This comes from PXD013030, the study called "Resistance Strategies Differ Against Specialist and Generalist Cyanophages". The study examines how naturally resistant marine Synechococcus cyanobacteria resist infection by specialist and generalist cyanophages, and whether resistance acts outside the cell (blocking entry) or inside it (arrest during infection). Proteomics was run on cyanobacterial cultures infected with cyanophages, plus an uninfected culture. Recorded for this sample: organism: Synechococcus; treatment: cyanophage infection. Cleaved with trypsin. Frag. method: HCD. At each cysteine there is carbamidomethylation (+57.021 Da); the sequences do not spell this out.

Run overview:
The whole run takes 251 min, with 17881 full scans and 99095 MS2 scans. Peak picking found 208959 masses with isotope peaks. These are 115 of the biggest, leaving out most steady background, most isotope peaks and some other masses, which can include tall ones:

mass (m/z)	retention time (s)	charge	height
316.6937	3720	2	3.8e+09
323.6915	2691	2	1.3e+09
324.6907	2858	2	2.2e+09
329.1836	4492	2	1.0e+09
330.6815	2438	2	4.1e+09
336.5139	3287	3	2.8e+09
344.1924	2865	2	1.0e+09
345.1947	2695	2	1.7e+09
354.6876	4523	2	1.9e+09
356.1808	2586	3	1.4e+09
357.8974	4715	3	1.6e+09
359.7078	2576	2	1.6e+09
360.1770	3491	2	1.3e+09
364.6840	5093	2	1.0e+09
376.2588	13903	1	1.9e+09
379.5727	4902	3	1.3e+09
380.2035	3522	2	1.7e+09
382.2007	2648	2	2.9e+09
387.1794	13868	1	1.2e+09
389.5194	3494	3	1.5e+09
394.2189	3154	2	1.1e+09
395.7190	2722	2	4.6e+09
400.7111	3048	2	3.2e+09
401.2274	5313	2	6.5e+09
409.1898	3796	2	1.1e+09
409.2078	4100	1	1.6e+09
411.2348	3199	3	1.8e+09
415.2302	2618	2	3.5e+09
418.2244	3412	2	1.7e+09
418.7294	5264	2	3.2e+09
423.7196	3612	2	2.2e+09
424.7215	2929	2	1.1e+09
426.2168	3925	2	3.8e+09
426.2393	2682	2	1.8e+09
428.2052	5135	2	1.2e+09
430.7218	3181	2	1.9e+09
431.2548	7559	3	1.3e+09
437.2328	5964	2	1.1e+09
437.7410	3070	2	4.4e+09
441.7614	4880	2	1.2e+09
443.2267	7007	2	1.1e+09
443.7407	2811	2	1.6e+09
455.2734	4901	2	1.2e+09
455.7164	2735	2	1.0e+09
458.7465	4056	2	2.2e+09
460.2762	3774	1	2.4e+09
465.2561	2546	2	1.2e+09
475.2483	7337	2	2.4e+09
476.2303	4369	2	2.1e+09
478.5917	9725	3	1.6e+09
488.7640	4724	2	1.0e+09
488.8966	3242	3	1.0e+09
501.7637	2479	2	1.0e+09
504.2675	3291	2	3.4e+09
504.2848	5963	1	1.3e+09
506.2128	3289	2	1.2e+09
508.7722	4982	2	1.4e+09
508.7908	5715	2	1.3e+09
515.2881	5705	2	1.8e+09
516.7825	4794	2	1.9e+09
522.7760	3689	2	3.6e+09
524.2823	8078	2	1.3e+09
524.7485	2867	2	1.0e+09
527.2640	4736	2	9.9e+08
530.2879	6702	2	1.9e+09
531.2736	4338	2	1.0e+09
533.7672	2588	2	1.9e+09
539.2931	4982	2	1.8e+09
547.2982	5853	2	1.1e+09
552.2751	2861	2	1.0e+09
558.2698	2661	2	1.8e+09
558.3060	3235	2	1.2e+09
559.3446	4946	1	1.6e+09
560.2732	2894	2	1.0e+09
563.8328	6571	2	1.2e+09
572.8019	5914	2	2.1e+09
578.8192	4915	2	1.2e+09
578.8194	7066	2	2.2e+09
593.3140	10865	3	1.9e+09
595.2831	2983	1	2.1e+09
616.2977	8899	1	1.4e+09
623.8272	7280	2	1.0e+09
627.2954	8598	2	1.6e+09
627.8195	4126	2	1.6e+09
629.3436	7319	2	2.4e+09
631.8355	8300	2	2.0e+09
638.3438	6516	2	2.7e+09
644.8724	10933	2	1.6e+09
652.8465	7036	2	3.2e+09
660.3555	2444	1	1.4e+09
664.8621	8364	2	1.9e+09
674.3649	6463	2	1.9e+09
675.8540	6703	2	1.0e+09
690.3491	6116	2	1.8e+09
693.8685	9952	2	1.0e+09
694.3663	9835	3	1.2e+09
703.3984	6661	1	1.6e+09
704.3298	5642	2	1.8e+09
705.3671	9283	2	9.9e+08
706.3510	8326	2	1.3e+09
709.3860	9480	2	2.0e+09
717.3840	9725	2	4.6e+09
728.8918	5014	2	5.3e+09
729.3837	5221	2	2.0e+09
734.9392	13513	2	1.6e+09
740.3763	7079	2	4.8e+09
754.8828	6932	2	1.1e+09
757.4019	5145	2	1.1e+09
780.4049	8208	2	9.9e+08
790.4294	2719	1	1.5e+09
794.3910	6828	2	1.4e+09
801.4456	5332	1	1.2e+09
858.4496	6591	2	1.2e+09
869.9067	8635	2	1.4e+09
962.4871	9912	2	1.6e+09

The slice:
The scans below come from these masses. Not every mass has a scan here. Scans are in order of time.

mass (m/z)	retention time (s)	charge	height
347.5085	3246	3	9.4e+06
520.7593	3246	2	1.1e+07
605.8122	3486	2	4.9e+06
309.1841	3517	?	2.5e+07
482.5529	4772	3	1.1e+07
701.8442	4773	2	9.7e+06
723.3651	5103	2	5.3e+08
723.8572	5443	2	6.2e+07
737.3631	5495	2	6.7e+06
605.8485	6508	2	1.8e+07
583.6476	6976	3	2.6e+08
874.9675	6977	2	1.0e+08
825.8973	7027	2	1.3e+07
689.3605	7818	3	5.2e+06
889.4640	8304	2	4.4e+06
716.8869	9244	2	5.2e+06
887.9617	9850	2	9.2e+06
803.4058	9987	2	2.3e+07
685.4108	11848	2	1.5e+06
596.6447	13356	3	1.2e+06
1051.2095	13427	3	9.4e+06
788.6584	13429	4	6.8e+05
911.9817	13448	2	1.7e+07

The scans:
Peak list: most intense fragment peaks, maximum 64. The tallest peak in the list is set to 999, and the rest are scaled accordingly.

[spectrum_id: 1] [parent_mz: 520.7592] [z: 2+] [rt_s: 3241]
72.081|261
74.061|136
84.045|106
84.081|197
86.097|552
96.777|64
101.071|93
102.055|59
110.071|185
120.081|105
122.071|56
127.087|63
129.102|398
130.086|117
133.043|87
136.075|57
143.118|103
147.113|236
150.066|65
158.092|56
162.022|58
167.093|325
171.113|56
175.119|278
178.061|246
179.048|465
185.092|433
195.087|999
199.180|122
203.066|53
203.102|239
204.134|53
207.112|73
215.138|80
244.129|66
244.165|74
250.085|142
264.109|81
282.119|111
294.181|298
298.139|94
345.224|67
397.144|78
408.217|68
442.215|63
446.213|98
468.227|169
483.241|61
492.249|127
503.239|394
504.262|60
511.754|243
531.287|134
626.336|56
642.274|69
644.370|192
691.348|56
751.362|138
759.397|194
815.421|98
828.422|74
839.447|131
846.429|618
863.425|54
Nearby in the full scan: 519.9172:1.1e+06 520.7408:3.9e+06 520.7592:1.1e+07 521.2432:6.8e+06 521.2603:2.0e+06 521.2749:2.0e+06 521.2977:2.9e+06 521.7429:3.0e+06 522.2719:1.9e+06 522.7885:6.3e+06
Best candidate: GHSDLGEAVR
Confidence: 0.99
Assignments: 175.119 is y1; 345.224 is y3; 531.287 is y5; 644.370 is y6; 759.397 is y7; 846.429 is y8; 492.249 is y9²⁺; 195.087 is b2; 282.119 is b3; 397.144 is b4; 158.092 is y1-NH3; 828.422 is y8-H2O; 483.241 is y9-H2O²⁺; 264.109 is b3-H2O; 167.093 is a2; 511.754 is precursor-H2O²⁺; 143.118 is internal-LG-CO; 171.113 is internal-LG; 203.066 is internal-SD; 72.081 is immonium V; 84.045 is immonium E-H2O; 86.097 is immonium L/I; 102.055 is immonium E; 110.071 is immonium H

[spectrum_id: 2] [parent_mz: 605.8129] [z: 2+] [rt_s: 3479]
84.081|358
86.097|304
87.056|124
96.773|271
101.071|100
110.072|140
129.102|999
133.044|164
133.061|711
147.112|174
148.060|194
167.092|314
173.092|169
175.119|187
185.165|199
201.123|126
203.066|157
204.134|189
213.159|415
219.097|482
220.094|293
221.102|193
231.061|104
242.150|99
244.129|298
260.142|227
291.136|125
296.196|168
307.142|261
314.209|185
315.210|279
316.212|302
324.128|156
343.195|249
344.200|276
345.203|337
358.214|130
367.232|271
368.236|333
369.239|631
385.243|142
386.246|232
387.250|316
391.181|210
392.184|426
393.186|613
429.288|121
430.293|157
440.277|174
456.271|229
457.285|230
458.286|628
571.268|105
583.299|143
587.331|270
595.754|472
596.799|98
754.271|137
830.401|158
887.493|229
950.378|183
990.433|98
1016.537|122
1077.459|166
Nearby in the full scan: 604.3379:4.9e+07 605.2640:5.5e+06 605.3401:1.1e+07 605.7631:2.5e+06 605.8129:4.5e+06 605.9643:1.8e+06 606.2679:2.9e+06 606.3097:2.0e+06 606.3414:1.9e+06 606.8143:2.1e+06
Best candidate: no confident match

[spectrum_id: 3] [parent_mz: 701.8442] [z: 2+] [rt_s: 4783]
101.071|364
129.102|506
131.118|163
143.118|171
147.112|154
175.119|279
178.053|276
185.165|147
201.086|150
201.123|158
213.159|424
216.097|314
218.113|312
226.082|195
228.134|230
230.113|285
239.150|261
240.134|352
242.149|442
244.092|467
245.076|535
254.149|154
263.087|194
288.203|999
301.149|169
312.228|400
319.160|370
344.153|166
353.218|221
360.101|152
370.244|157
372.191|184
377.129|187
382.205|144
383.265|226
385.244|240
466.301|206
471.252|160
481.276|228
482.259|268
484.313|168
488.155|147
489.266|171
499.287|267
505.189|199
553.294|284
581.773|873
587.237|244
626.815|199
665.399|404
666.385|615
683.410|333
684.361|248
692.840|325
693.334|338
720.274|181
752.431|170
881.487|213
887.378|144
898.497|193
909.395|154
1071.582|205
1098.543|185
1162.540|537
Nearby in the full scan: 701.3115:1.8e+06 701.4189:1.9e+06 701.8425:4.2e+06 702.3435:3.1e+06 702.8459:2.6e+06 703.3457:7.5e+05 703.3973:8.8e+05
Best candidate: QKLEALSQQNED
Confidence: 0.99
Assignments: 263.087 is y2; 377.129 is y3; 505.189 is y4; 720.274 is y6; 370.244 is b3; 499.287 is b4; 683.410 is b6; 898.497 is b8; 245.076 is y2-H2O; 360.101 is y3-NH3; 887.378 is y8-NH3; 239.150 is b2-H2O; 240.134 is b2-NH3; 353.218 is b3-NH3; 481.276 is b4-H2O; 482.259 is b4-NH3; 553.294 is b5-NH3; 665.399 is b6-H2O; 666.385 is b6-NH3; 752.431 is b7-H2O; 626.815 is b11-NH3²⁺; 101.071 is a1; 692.840 is precursor-H2O²⁺; 693.334 is precursor-NH3²⁺; 344.153 is internal-SQQ

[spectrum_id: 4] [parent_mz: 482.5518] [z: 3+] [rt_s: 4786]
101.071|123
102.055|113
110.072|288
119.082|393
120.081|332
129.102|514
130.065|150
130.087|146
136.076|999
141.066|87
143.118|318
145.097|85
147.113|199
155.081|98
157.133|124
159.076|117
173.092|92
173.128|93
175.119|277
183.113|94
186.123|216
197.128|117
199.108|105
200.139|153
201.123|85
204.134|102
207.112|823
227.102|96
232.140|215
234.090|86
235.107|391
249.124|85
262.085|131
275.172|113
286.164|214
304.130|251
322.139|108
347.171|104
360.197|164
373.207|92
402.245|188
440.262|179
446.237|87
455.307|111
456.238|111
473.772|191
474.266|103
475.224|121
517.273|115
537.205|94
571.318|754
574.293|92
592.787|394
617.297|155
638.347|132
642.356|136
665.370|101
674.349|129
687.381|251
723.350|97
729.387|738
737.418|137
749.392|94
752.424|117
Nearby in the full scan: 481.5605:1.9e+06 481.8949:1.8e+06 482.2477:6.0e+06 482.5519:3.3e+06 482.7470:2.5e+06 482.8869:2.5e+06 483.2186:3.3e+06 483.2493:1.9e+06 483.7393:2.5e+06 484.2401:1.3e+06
Best candidate: TCGTDSHGIDLGGR
Confidence: 0.98
Assignments: 175.119 is y1; 232.140 is y2; 402.245 is y4; 517.273 is y5; 687.381 is y7; 456.238 is y9²⁺; 592.787 is y12²⁺; 262.085 is b2; 234.090 is a2; 110.072 is immonium H

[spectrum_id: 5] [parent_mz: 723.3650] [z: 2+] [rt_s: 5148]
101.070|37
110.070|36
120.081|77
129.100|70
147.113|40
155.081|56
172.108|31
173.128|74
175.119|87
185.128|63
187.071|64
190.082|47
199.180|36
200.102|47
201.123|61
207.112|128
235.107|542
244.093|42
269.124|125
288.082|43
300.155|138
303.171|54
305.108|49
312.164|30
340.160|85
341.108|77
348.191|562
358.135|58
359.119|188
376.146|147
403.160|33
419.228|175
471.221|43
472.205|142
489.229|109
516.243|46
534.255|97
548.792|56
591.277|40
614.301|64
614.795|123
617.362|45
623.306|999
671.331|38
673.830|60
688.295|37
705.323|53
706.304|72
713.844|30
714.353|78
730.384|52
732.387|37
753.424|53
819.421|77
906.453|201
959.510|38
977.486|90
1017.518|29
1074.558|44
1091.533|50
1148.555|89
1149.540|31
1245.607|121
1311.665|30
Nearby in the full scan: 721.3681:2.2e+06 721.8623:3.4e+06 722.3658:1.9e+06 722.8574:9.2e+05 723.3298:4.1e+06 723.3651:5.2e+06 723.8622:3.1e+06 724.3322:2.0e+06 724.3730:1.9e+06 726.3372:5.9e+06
Best candidate: VTPGNASSDTIVER
Confidence: 0.99
Assignments: 175.119 is y1; 617.362 is y5; 732.387 is y6; 819.421 is y7; 906.453 is y8; 977.486 is y9; 1091.533 is y10; 1148.555 is y11; 1245.607 is y12; 623.306 is y12²⁺; 673.830 is y13²⁺; 201.123 is b2; 614.301 is y12-H2O²⁺; 614.795 is y12-NH3²⁺; 173.128 is a2; 269.124 is internal-PGN; 340.160 is internal-PGNA

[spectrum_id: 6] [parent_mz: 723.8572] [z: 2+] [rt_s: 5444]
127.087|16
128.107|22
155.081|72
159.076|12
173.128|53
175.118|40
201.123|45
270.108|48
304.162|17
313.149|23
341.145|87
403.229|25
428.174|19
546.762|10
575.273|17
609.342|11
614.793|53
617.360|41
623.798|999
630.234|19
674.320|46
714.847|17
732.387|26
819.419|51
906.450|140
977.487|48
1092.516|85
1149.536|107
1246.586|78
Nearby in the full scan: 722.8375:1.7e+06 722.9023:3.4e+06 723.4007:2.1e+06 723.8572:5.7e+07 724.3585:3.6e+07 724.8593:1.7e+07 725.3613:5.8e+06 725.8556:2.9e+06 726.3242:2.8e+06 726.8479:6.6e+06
Against scan 5, this peptide measures about 0.98 Da heavier. The peaks in common include scan 5's b2, y1, y5, y6, y7, y8 and y9. Shifted by that mass, divided by the ion's charge: that scan's y10 to 1092.516, y11 to 1149.536, y12 to 1246.586, y12²⁺ to 623.798, y13²⁺ to 674.320.
Best candidate: VTPGN(deam)ASSDTIVER
Confidence: 0.99
Assignments: 175.118 is y1; 304.162 is y2; 403.229 is y3; 617.360 is y5; 732.387 is y6; 819.419 is y7; 906.450 is y8; 977.487 is y9; 1092.516 is y10; 546.762 is y10²⁺; 1149.536 is y11; 575.273 is y11²⁺; 1246.586 is y12; 623.798 is y12²⁺; 674.320 is y13²⁺; 201.123 is b2; 614.793 is y12-H2O²⁺; 173.128 is a2; 714.847 is precursor-H2O²⁺; 127.087 is internal-PG-CO; 155.081 is internal-PG; 159.076 is internal-AS; 270.108 is internal-PGN(deam); 341.145 is internal-PGN(deam)A; 428.174 is internal-PGN(deam)AS

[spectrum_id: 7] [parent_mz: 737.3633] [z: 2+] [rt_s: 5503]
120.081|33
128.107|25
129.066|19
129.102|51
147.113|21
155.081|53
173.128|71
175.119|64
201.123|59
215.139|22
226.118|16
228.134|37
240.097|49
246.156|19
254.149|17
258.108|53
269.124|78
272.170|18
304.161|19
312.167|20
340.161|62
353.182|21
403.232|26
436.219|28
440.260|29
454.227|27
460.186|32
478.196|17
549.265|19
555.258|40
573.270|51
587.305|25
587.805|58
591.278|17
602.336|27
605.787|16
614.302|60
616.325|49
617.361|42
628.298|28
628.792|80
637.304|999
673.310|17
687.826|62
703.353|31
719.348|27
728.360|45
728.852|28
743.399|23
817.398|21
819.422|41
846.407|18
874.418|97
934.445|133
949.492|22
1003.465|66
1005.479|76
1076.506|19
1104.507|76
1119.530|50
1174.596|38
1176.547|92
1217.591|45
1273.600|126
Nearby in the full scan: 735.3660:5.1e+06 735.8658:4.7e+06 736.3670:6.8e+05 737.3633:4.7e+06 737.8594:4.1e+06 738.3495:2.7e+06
Against scan 5, the neutral mass is about 28.00 Da heavier. Recurring here: scan 5's b2, y1, y5 and y7. Shifted by that mass: scan 5's y8 to 934.445, y9 to 1005.479, y10 to 1119.530, y11 to 1176.547, y12 to 1273.600.
Best candidate: VTPGNAS(fo)SDTIVER
Confidence: 0.85
Assignments: 175.119 is y1; 304.161 is y2; 403.232 is y3; 617.361 is y5; 819.422 is y7; 934.445 is y8; 1005.479 is y9; 1119.530 is y10; 1176.547 is y11; 1273.600 is y12; 637.304 is y12²⁺; 687.826 is y13²⁺; 201.123 is b2; 628.298 is y12-H2O²⁺; 628.792 is y12-NH3²⁺; 173.128 is a2; 728.360 is precursor-H2O²⁺; 728.852 is precursor-NH3²⁺; 155.081 is internal-PG; 215.139 is internal-TI; 269.124 is internal-PGN; 340.161 is internal-PGNA

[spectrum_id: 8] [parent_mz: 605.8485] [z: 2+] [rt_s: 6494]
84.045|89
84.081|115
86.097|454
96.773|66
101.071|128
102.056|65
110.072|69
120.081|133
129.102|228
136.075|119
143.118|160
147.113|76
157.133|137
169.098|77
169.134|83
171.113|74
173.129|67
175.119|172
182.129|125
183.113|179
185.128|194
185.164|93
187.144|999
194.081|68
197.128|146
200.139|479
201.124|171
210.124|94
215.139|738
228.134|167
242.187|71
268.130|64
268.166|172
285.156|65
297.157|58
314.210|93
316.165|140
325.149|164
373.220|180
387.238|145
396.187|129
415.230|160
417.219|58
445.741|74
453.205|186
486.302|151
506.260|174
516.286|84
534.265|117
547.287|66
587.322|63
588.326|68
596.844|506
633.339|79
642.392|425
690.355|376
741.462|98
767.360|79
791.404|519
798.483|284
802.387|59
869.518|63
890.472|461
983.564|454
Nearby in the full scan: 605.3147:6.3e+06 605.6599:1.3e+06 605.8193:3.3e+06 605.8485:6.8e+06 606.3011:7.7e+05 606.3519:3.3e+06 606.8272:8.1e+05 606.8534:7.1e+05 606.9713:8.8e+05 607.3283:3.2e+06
Best candidate: QVGGAGVGVLPTR
Confidence: 0.99
Assignments: 175.119 is y1; 373.220 is y3; 486.302 is y4; 642.392 is y6; 741.462 is y7; 798.483 is y8; 869.518 is y9; 983.564 is y11; 228.134 is b2; 285.156 is b3; 210.124 is b2-H2O; 268.130 is b3-NH3; 325.149 is b4-NH3; 396.187 is b5-NH3; 453.205 is b6-NH3; 101.071 is a1; 200.139 is a2; 596.844 is precursor-H2O²⁺; 84.045 is immonium Q-NH3; 86.097 is immonium L/I

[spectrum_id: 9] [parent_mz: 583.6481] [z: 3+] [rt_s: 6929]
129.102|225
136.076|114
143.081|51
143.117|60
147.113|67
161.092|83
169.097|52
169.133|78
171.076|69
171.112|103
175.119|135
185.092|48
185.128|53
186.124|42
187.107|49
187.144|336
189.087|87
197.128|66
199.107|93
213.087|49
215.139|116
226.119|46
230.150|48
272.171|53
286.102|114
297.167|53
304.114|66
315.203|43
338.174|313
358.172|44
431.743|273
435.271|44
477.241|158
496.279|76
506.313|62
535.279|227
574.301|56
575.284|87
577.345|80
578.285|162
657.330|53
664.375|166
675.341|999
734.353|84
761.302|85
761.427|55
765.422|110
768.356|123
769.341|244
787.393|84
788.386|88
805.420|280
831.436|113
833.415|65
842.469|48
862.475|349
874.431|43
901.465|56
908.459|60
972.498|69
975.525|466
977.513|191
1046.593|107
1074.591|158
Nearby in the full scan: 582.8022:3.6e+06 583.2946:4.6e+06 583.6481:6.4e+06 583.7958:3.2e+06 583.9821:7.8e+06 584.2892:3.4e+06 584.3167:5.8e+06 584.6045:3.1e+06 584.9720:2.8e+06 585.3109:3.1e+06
Best candidate: LRETYAALGVPTGSASR
Confidence: 0.90
Assignments: 175.119 is y1; 477.241 is y5; 578.285 is y6; 675.341 is y7; 338.174 is y7²⁺; 831.436 is y9; 805.420 is b7; 975.525 is b9; 1074.591 is b10; 657.330 is y7-H2O; 535.279 is y12-NH3²⁺; 788.386 is b7-NH3; 1046.593 is a10; 143.081 is internal-AA; 143.117 is internal-LG-CO; 169.133 is internal-VP-CO; 171.112 is internal-LG; 185.128 is internal-AL; 197.128 is internal-VP; 199.107 is internal-PT; 136.076 is immonium Y

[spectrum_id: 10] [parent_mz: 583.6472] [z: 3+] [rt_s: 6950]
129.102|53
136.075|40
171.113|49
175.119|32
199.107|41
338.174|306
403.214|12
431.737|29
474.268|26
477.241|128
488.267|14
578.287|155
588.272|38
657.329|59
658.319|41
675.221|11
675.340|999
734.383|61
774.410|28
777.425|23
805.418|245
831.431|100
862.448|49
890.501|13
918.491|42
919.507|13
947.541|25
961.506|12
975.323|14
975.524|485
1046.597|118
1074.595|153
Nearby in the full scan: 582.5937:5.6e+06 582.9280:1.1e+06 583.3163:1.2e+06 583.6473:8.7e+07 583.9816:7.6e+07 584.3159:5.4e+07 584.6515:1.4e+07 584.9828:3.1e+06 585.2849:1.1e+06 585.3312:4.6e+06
Same precursor as scan 9 and at about the same time. The peaks in common include scan 9's b9, b10, y1, y5, y6, y7, y7²⁺ and y9.
Best candidate: LRETYAALGVPTGSASR
Confidence: 0.99
Assignments: 175.119 is y1; 477.241 is y5; 578.287 is y6; 675.340 is y7; 338.174 is y7²⁺; 774.410 is y8; 831.431 is y9; 734.383 is b6; 805.418 is b7; 403.214 is b7²⁺; 975.524 is b9; 488.267 is b9²⁺; 1074.595 is b10; 657.329 is y7-H2O; 658.319 is y7-NH3; 777.425 is a7; 1046.597 is a10; 171.113 is internal-LG; 199.107 is internal-PT; 136.075 is immonium Y

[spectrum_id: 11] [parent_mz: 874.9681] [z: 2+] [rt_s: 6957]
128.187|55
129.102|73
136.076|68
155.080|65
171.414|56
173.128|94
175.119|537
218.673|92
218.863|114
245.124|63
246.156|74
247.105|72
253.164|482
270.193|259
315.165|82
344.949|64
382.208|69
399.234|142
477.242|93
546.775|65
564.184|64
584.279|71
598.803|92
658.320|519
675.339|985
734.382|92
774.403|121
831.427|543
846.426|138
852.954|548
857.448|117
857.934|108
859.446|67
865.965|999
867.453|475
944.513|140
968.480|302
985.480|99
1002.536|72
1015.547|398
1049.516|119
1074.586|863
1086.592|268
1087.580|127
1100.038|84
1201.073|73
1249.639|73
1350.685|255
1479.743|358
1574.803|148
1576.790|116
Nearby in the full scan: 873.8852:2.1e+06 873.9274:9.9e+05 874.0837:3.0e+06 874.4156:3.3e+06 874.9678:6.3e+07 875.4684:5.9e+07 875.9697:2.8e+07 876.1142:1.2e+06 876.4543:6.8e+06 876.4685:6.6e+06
The same neutral mass as scan 9, at another charge and at about the same time. Recurring here: scan 9's b10, y1, y5, y7 and y9.
Best candidate: LRETYAALGVPTGSASR
Confidence: 0.99
Assignments: 175.119 is y1; 477.242 is y5; 675.339 is y7; 774.403 is y8; 831.427 is y9; 944.513 is y10; 1015.547 is y11; 1086.592 is y12; 1249.639 is y13; 1350.685 is y14; 1479.743 is y15; 270.193 is b2; 399.234 is b3; 734.382 is b6; 1074.586 is b10; 1574.803 is b16; 245.124 is y2-NH3; 658.320 is y7-NH3; 253.164 is b2-NH3; 382.208 is b3-NH3; 865.965 is precursor-H2O²⁺; 136.076 is immonium Y

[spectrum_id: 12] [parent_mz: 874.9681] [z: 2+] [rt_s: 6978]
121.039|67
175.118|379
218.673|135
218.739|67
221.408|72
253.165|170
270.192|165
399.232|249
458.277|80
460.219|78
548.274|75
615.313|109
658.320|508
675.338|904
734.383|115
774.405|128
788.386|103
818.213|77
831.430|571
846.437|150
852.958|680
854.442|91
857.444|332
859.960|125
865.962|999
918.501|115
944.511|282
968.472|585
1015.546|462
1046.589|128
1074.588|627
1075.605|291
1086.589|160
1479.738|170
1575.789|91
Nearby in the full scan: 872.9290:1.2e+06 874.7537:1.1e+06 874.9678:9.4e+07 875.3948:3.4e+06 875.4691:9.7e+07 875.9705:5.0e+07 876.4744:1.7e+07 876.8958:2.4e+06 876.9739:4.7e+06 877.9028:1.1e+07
The same precursor as scan 11 and at about the same time. The peaks in common include that scan's y1, y7, y8, y9, y10, y11, y12 and y15.
Best candidate: LRETYAALGVPTGSASR
Confidence: 0.99
Assignments: 175.118 is y1; 675.338 is y7; 774.405 is y8; 831.430 is y9; 944.511 is y10; 1015.546 is y11; 1086.589 is y12; 1479.738 is y15; 270.192 is b2; 399.232 is b3; 734.383 is b6; 918.501 is b8; 1074.588 is b10; 460.219 is y5-NH3; 658.320 is y7-NH3; 253.165 is b2-NH3; 788.386 is b7-NH3; 1046.589 is a10; 865.962 is precursor-H2O²⁺

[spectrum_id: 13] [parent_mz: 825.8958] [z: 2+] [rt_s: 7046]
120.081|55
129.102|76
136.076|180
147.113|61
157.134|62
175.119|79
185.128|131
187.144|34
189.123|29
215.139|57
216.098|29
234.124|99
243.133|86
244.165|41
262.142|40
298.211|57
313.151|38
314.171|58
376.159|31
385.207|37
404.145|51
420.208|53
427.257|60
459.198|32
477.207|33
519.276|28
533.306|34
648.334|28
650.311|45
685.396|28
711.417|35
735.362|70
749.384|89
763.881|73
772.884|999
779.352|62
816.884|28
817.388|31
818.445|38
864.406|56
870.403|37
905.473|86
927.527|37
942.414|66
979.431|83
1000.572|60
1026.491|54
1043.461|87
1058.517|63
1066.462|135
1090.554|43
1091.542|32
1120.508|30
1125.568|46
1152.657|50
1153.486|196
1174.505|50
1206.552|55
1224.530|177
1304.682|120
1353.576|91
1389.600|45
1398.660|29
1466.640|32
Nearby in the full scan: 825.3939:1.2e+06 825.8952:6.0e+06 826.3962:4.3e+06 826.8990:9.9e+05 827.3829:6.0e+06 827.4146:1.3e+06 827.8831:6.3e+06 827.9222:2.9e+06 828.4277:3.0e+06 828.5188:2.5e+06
Best candidate: ALLEASSDESDASSLR
Confidence: 0.99
Assignments: 175.119 is y1; 533.306 is y5; 648.334 is y6; 735.362 is y7; 864.406 is y8; 979.431 is y9; 1066.462 is y10; 1153.486 is y11; 1224.530 is y12; 1353.576 is y13; 185.128 is b2; 298.211 is b3; 427.257 is b4; 157.134 is a2; 816.884 is precursor-H2O²⁺; 817.388 is precursor-NH3²⁺; 314.171 is internal-LEA

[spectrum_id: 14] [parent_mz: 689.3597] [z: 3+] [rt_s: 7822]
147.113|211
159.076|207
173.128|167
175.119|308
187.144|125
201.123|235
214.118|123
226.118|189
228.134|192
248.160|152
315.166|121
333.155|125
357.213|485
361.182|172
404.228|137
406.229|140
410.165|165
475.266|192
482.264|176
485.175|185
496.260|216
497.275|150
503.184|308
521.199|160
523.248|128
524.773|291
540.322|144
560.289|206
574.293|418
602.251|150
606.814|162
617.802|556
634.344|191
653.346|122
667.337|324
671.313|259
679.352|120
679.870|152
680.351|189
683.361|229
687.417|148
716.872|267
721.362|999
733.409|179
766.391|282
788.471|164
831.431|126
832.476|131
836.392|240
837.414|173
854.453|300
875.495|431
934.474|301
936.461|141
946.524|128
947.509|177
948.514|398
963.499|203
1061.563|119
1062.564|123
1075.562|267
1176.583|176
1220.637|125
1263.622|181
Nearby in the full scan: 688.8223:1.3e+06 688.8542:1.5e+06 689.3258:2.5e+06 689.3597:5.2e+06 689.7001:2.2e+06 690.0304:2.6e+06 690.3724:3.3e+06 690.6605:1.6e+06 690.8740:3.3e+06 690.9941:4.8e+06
Best candidate: GALMRPIDHGADVVVESATK
Confidence: 0.99
Assignments: 147.113 is y1; 248.160 is y2; 406.229 is y4; 634.344 is y6; 733.409 is y7; 832.476 is y8; 947.509 is y9; 1075.562 is y11; 606.814 is y12²⁺; 854.453 is b8; 496.260 is b9²⁺; 524.773 is b10²⁺; 560.289 is b11²⁺; 617.802 is b12²⁺; 667.337 is b13²⁺; 716.872 is b14²⁺; 683.361 is precursor-H2O³⁺

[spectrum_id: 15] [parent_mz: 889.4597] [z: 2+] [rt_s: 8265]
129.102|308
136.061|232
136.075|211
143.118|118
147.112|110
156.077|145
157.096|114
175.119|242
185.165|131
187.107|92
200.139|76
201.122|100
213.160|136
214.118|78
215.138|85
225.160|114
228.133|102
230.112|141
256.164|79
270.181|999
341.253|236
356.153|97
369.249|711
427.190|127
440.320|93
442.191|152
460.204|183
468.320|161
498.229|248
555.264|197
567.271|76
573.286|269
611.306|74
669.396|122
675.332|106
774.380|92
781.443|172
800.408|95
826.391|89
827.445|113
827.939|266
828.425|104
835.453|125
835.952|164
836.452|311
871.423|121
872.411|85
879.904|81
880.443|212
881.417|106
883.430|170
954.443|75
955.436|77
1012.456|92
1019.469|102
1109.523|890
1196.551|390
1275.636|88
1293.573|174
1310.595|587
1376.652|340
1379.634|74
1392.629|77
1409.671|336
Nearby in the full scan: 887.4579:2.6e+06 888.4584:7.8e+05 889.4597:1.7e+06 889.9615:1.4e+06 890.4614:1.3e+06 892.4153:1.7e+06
Best candidate: GVLVVNSPEGNTIAAAEH
Confidence: 0.99
Assignments: 156.077 is y1; 356.153 is y3; 427.190 is y4; 498.229 is y5; 611.306 is y6; 826.391 is y8; 883.430 is y9; 1012.456 is y10; 1109.523 is y11; 555.264 is y11²⁺; 1196.551 is y12; 1310.595 is y13; 1409.671 is y14; 157.096 is b2; 270.181 is b3; 369.249 is b4; 468.320 is b5; 669.396 is b7; 1293.573 is y13-NH3; 1392.629 is y14-NH3; 129.102 is a2; 341.253 is a4; 440.320 is a5; 880.443 is precursor-H2O²⁺; 185.165 is internal-VL-CO; 213.160 is internal-VL; 214.118 is internal-VN; 215.138 is internal-TI; 256.164 is internal-IAA

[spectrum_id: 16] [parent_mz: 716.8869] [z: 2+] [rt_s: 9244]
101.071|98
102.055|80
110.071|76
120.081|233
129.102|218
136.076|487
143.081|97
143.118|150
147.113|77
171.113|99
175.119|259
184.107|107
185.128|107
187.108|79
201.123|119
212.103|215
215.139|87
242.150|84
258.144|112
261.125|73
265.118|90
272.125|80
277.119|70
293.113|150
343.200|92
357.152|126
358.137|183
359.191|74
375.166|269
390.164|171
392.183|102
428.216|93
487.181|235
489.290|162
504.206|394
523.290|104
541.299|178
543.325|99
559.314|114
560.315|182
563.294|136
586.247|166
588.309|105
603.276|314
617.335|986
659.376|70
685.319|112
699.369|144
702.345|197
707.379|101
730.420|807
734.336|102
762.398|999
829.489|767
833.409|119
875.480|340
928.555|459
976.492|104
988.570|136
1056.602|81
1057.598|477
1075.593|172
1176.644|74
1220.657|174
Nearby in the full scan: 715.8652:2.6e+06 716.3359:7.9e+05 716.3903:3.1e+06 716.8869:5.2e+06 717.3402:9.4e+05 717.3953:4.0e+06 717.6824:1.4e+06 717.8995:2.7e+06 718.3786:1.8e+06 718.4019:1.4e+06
Best candidate: NPYEVVIGAGGLSR isolated at M+1
Confidence: 0.99
Assignments: 175.119 is y1; 560.315 is y6; 617.335 is y7; 730.420 is y8; 829.489 is y9; 928.555 is y10; 1057.598 is y11; 1220.657 is y12; 212.103 is b2; 375.166 is b3; 504.206 is b4; 603.276 is b5; 702.345 is b6; 357.152 is b3-H2O; 358.137 is b3-NH3; 487.181 is b4-NH3; 586.247 is b5-NH3; 685.319 is b6-NH3; 184.107 is a2; 707.379 is precursor-H2O²⁺; 143.118 is internal-IG-CO; 171.113 is internal-IG; 201.123 is internal-LS; 242.150 is internal-IGA; 258.144 is internal-GLS; 261.125 is internal-PY; 265.118 is internal-YE-CO; 293.113 is internal-YE; 390.164 is internal-PYE; 392.183 is internal-YEV; 102.055 is immonium E; 136.076 is immonium Y

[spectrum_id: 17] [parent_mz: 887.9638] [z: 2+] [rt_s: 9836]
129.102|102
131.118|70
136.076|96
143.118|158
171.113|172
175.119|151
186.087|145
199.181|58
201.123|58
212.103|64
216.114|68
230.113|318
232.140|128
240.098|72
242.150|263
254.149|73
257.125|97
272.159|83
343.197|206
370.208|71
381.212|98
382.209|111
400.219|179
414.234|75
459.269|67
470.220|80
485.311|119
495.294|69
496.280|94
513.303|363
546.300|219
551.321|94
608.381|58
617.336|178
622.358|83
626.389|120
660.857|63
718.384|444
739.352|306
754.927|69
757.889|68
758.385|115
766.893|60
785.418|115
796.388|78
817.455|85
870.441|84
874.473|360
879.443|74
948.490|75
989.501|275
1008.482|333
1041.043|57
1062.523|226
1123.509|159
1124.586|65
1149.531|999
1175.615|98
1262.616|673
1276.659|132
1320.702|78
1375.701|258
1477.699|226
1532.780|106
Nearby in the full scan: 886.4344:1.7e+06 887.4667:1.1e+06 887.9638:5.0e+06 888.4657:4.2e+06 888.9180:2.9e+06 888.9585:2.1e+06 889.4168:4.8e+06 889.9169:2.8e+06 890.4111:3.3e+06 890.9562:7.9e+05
Best candidate: AVTQLICDGVTASNLGR
Confidence: 0.99
Assignments: 175.119 is y1; 232.140 is y2; 459.269 is y4; 546.300 is y5; 617.336 is y6; 718.384 is y7; 817.455 is y8; 874.473 is y9; 989.501 is y10; 1149.531 is y11; 1262.616 is y12; 1375.701 is y13; 171.113 is b2; 272.159 is b3; 400.219 is b4; 513.303 is b5; 626.389 is b6; 254.149 is b3-H2O; 382.209 is b4-H2O; 495.294 is b5-H2O; 496.280 is b5-NH3; 608.381 is b6-H2O; 143.118 is a2; 485.311 is a5; 879.443 is precursor-NH3²⁺; 201.123 is internal-VT; 212.103 is internal-TQ-H2O; 230.113 is internal-TQ; 242.150 is internal-QL; 343.197 is internal-TQL

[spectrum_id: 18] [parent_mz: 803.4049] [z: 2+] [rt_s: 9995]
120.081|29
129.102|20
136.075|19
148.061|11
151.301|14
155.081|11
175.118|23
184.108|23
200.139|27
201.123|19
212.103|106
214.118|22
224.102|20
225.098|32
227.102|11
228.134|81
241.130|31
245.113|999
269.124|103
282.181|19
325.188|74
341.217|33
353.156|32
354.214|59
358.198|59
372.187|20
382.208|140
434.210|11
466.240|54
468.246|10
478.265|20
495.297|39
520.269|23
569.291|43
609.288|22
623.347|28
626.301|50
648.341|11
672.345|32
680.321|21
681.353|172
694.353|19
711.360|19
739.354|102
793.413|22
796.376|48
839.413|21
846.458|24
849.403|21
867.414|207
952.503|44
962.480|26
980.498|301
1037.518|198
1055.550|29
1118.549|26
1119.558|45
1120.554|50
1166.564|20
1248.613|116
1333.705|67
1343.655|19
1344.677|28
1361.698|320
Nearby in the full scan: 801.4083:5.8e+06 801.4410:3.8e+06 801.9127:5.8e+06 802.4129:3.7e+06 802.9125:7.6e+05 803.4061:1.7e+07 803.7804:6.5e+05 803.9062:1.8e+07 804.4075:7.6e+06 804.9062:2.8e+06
Best candidate: HSQICLGALGPNLPE
Confidence: 0.99
Assignments: 148.061 is y1; 245.113 is y2; 358.198 is y3; 569.291 is y5; 225.098 is b2; 353.156 is b3; 466.240 is b4; 739.354 is b6; 796.376 is b7; 867.414 is b8; 434.210 is b8²⁺; 980.498 is b9; 1037.518 is b10; 1248.613 is b12; 1361.698 is b13; 681.353 is b13²⁺; 227.102 is y2-H2O; 609.288 is y6-NH3; 793.413 is y8-NH3; 849.403 is b8-H2O; 962.480 is b9-H2O; 1344.677 is b13-NH3; 672.345 is b13-H2O²⁺; 711.360 is a6; 839.413 is a8; 952.503 is a9; 1333.705 is a13; 155.081 is internal-GP; 184.108 is internal-PN-CO; 200.139 is internal-NL-CO; 212.103 is internal-PN; 228.134 is internal-NL; 269.124 is internal-GPN; 325.188 is internal-PNL; 382.208 is internal-LGPN

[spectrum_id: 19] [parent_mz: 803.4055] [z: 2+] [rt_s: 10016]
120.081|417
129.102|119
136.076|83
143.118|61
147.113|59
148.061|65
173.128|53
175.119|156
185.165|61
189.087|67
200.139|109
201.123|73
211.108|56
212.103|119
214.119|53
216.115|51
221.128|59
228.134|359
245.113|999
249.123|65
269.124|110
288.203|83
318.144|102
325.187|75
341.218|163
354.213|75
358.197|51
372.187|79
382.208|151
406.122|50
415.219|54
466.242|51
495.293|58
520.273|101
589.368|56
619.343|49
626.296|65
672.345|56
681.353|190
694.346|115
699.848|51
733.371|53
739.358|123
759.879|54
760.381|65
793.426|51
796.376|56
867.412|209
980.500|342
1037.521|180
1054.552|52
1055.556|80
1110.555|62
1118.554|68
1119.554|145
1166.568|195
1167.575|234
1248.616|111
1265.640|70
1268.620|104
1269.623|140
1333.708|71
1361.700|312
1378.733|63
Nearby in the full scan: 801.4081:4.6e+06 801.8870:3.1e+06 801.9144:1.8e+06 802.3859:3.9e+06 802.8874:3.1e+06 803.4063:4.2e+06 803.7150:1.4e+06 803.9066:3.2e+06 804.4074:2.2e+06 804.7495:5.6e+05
Same precursor as scan 18 and at about the same time. Shared peaks include that scan's b9, b10, b12, b13, b13²⁺, y1, y2 and y3.
Best candidate: HSQICLGALGPNLPE
Confidence: 0.99
Assignments: 148.061 is y1; 245.113 is y2; 358.197 is y3; 466.242 is b4; 739.358 is b6; 796.376 is b7; 867.412 is b8; 980.500 is b9; 1037.521 is b10; 1248.616 is b12; 1361.700 is b13; 681.353 is b13²⁺; 672.345 is b13-H2O²⁺; 1333.708 is a13; 269.124 is internal-GPN; 325.187 is internal-PNL; 382.208 is internal-LGPN

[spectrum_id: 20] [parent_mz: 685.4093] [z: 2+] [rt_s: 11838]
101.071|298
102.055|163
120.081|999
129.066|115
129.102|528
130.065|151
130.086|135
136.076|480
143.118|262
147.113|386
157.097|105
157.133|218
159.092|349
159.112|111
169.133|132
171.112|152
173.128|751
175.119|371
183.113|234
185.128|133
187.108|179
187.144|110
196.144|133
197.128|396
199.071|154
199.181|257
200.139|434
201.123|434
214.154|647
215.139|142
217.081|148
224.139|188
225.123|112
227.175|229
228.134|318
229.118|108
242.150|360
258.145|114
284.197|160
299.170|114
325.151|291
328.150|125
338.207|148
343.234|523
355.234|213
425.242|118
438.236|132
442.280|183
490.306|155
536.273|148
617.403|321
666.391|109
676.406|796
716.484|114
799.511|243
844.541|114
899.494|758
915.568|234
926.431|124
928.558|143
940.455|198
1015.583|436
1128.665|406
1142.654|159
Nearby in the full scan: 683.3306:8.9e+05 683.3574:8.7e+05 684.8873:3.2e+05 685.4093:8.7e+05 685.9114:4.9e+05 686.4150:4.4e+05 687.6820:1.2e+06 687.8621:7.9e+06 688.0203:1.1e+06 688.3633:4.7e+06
Best candidate: QLLSELPVFPVK
Confidence: 0.99
Assignments: 147.113 is y1; 343.234 is y3; 490.306 is y4; 799.511 is y7; 928.558 is y8; 1015.583 is y9; 1128.665 is y10; 242.150 is b2; 355.234 is b3; 129.102 is y1-H2O; 130.086 is y1-NH3; 224.139 is b2-H2O; 225.123 is b2-NH3; 338.207 is b3-NH3; 425.242 is b4-NH3; 666.391 is b6-H2O; 101.071 is a1; 214.154 is a2; 676.406 is precursor-H2O²⁺; 102.055 is immonium E; 120.081 is immonium F

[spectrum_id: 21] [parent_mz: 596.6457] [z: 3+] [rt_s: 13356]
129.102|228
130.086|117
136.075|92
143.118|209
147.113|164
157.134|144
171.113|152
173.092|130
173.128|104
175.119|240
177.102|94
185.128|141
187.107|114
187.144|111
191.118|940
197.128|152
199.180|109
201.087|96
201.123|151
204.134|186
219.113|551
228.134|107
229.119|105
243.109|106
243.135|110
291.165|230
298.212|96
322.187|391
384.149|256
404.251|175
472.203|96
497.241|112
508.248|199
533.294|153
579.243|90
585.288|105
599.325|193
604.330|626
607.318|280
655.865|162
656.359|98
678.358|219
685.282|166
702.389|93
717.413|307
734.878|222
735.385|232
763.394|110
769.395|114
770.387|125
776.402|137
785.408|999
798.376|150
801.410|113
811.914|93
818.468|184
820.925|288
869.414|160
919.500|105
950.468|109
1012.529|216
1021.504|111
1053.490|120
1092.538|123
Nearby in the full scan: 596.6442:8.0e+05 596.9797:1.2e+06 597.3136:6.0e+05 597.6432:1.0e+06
Best candidate: no reliable match

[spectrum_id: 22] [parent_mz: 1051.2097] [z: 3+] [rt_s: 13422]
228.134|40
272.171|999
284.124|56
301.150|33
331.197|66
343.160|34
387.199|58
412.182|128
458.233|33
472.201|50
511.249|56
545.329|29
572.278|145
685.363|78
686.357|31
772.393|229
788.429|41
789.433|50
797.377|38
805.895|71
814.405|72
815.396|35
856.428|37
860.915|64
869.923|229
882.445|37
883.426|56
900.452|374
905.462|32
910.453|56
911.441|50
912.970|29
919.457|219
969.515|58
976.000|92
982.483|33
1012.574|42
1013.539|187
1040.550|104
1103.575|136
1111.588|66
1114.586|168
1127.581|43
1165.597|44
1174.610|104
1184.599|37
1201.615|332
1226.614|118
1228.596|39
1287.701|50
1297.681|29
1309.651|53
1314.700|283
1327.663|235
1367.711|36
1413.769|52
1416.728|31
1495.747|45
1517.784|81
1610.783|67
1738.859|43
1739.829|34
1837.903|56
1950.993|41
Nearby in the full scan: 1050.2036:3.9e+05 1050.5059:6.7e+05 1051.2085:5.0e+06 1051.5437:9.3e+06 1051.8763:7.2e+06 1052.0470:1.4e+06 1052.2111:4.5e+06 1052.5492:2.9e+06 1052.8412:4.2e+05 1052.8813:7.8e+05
Best candidate: VGIASYGAHLAADTPADQVLSTIQSLNADPR
Confidence: 0.99
Assignments: 272.171 is y2; 387.199 is y3; 458.233 is y4; 572.278 is y5; 685.363 is y6; 772.393 is y7; 900.452 is y8; 1013.539 is y9; 1114.586 is y10; 1201.615 is y11; 1314.700 is y12; 1413.769 is y13; 912.970 is y17²⁺; 856.428 is b9; 969.515 is b10; 1040.550 is b11; 1111.588 is b12; 1226.614 is b13; 1327.663 is b14; 1495.747 is b16; 1610.783 is b17; 805.895 is b17²⁺; 869.923 is b18²⁺; 1837.903 is b19; 919.457 is b19²⁺; 1950.993 is b20; 976.000 is b20²⁺; 882.445 is y8-H2O; 883.426 is y8-NH3; 1184.599 is y11-NH3; 1297.681 is y12-NH3; 1309.651 is b14-H2O; 860.915 is b18-H2O²⁺; 910.453 is b19-H2O²⁺; 228.134 is internal-QV; 284.124 is internal-PAD; 343.160 is internal-DQV; 412.182 is internal-PADQ; 511.249 is internal-PADQV

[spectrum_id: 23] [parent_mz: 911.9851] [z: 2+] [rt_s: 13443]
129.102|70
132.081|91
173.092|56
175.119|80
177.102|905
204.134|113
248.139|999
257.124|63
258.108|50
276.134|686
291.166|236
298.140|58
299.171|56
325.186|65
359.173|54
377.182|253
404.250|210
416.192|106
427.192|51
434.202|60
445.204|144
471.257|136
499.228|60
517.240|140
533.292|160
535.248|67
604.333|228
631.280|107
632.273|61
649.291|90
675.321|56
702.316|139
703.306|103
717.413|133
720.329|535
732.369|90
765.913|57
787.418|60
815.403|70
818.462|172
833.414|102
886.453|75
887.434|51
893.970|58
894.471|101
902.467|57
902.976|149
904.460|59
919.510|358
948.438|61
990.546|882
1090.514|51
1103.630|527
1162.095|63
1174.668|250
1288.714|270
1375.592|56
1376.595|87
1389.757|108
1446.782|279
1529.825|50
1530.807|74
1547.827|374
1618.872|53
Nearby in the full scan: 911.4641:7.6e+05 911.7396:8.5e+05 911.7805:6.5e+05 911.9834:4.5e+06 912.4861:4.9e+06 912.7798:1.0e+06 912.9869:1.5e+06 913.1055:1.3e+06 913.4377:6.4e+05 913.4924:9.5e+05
Best candidate: not identified

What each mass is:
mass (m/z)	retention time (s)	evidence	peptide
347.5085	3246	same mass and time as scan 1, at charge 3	GHSDLGEAVR
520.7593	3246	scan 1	GHSDLGEAVR
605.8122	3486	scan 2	unassigned
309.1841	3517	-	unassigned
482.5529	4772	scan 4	TCGTDSHGIDLGGR
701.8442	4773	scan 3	QKLEALSQQNED
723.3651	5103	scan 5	VTPGNASSDTIVER
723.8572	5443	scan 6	VTPGN(deam)ASSDTIVER
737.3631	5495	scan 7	VTPGNAS(fo)SDTIVER
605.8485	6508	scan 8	QVGGAGVGVLPTR
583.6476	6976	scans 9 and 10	LRETYAALGVPTGSASR
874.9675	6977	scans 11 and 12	LRETYAALGVPTGSASR
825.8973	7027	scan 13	ALLEASSDESDASSLR
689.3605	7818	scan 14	GALMRPIDHGADVVVESATK
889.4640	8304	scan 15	GVLVVNSPEGNTIAAAEH
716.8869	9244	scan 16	NPYEVVIGAGGLSR isolated at M+1
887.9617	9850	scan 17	AVTQLICDGVTASNLGR
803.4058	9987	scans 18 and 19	HSQICLGALGPNLPE
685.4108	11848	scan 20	QLLSELPVFPVK
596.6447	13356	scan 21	unassigned
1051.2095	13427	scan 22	VGIASYGAHLAADTPADQVLSTIQSLNADPR
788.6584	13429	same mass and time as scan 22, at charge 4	VGIASYGAHLAADTPADQVLSTIQSLNADPR
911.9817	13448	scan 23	unassigned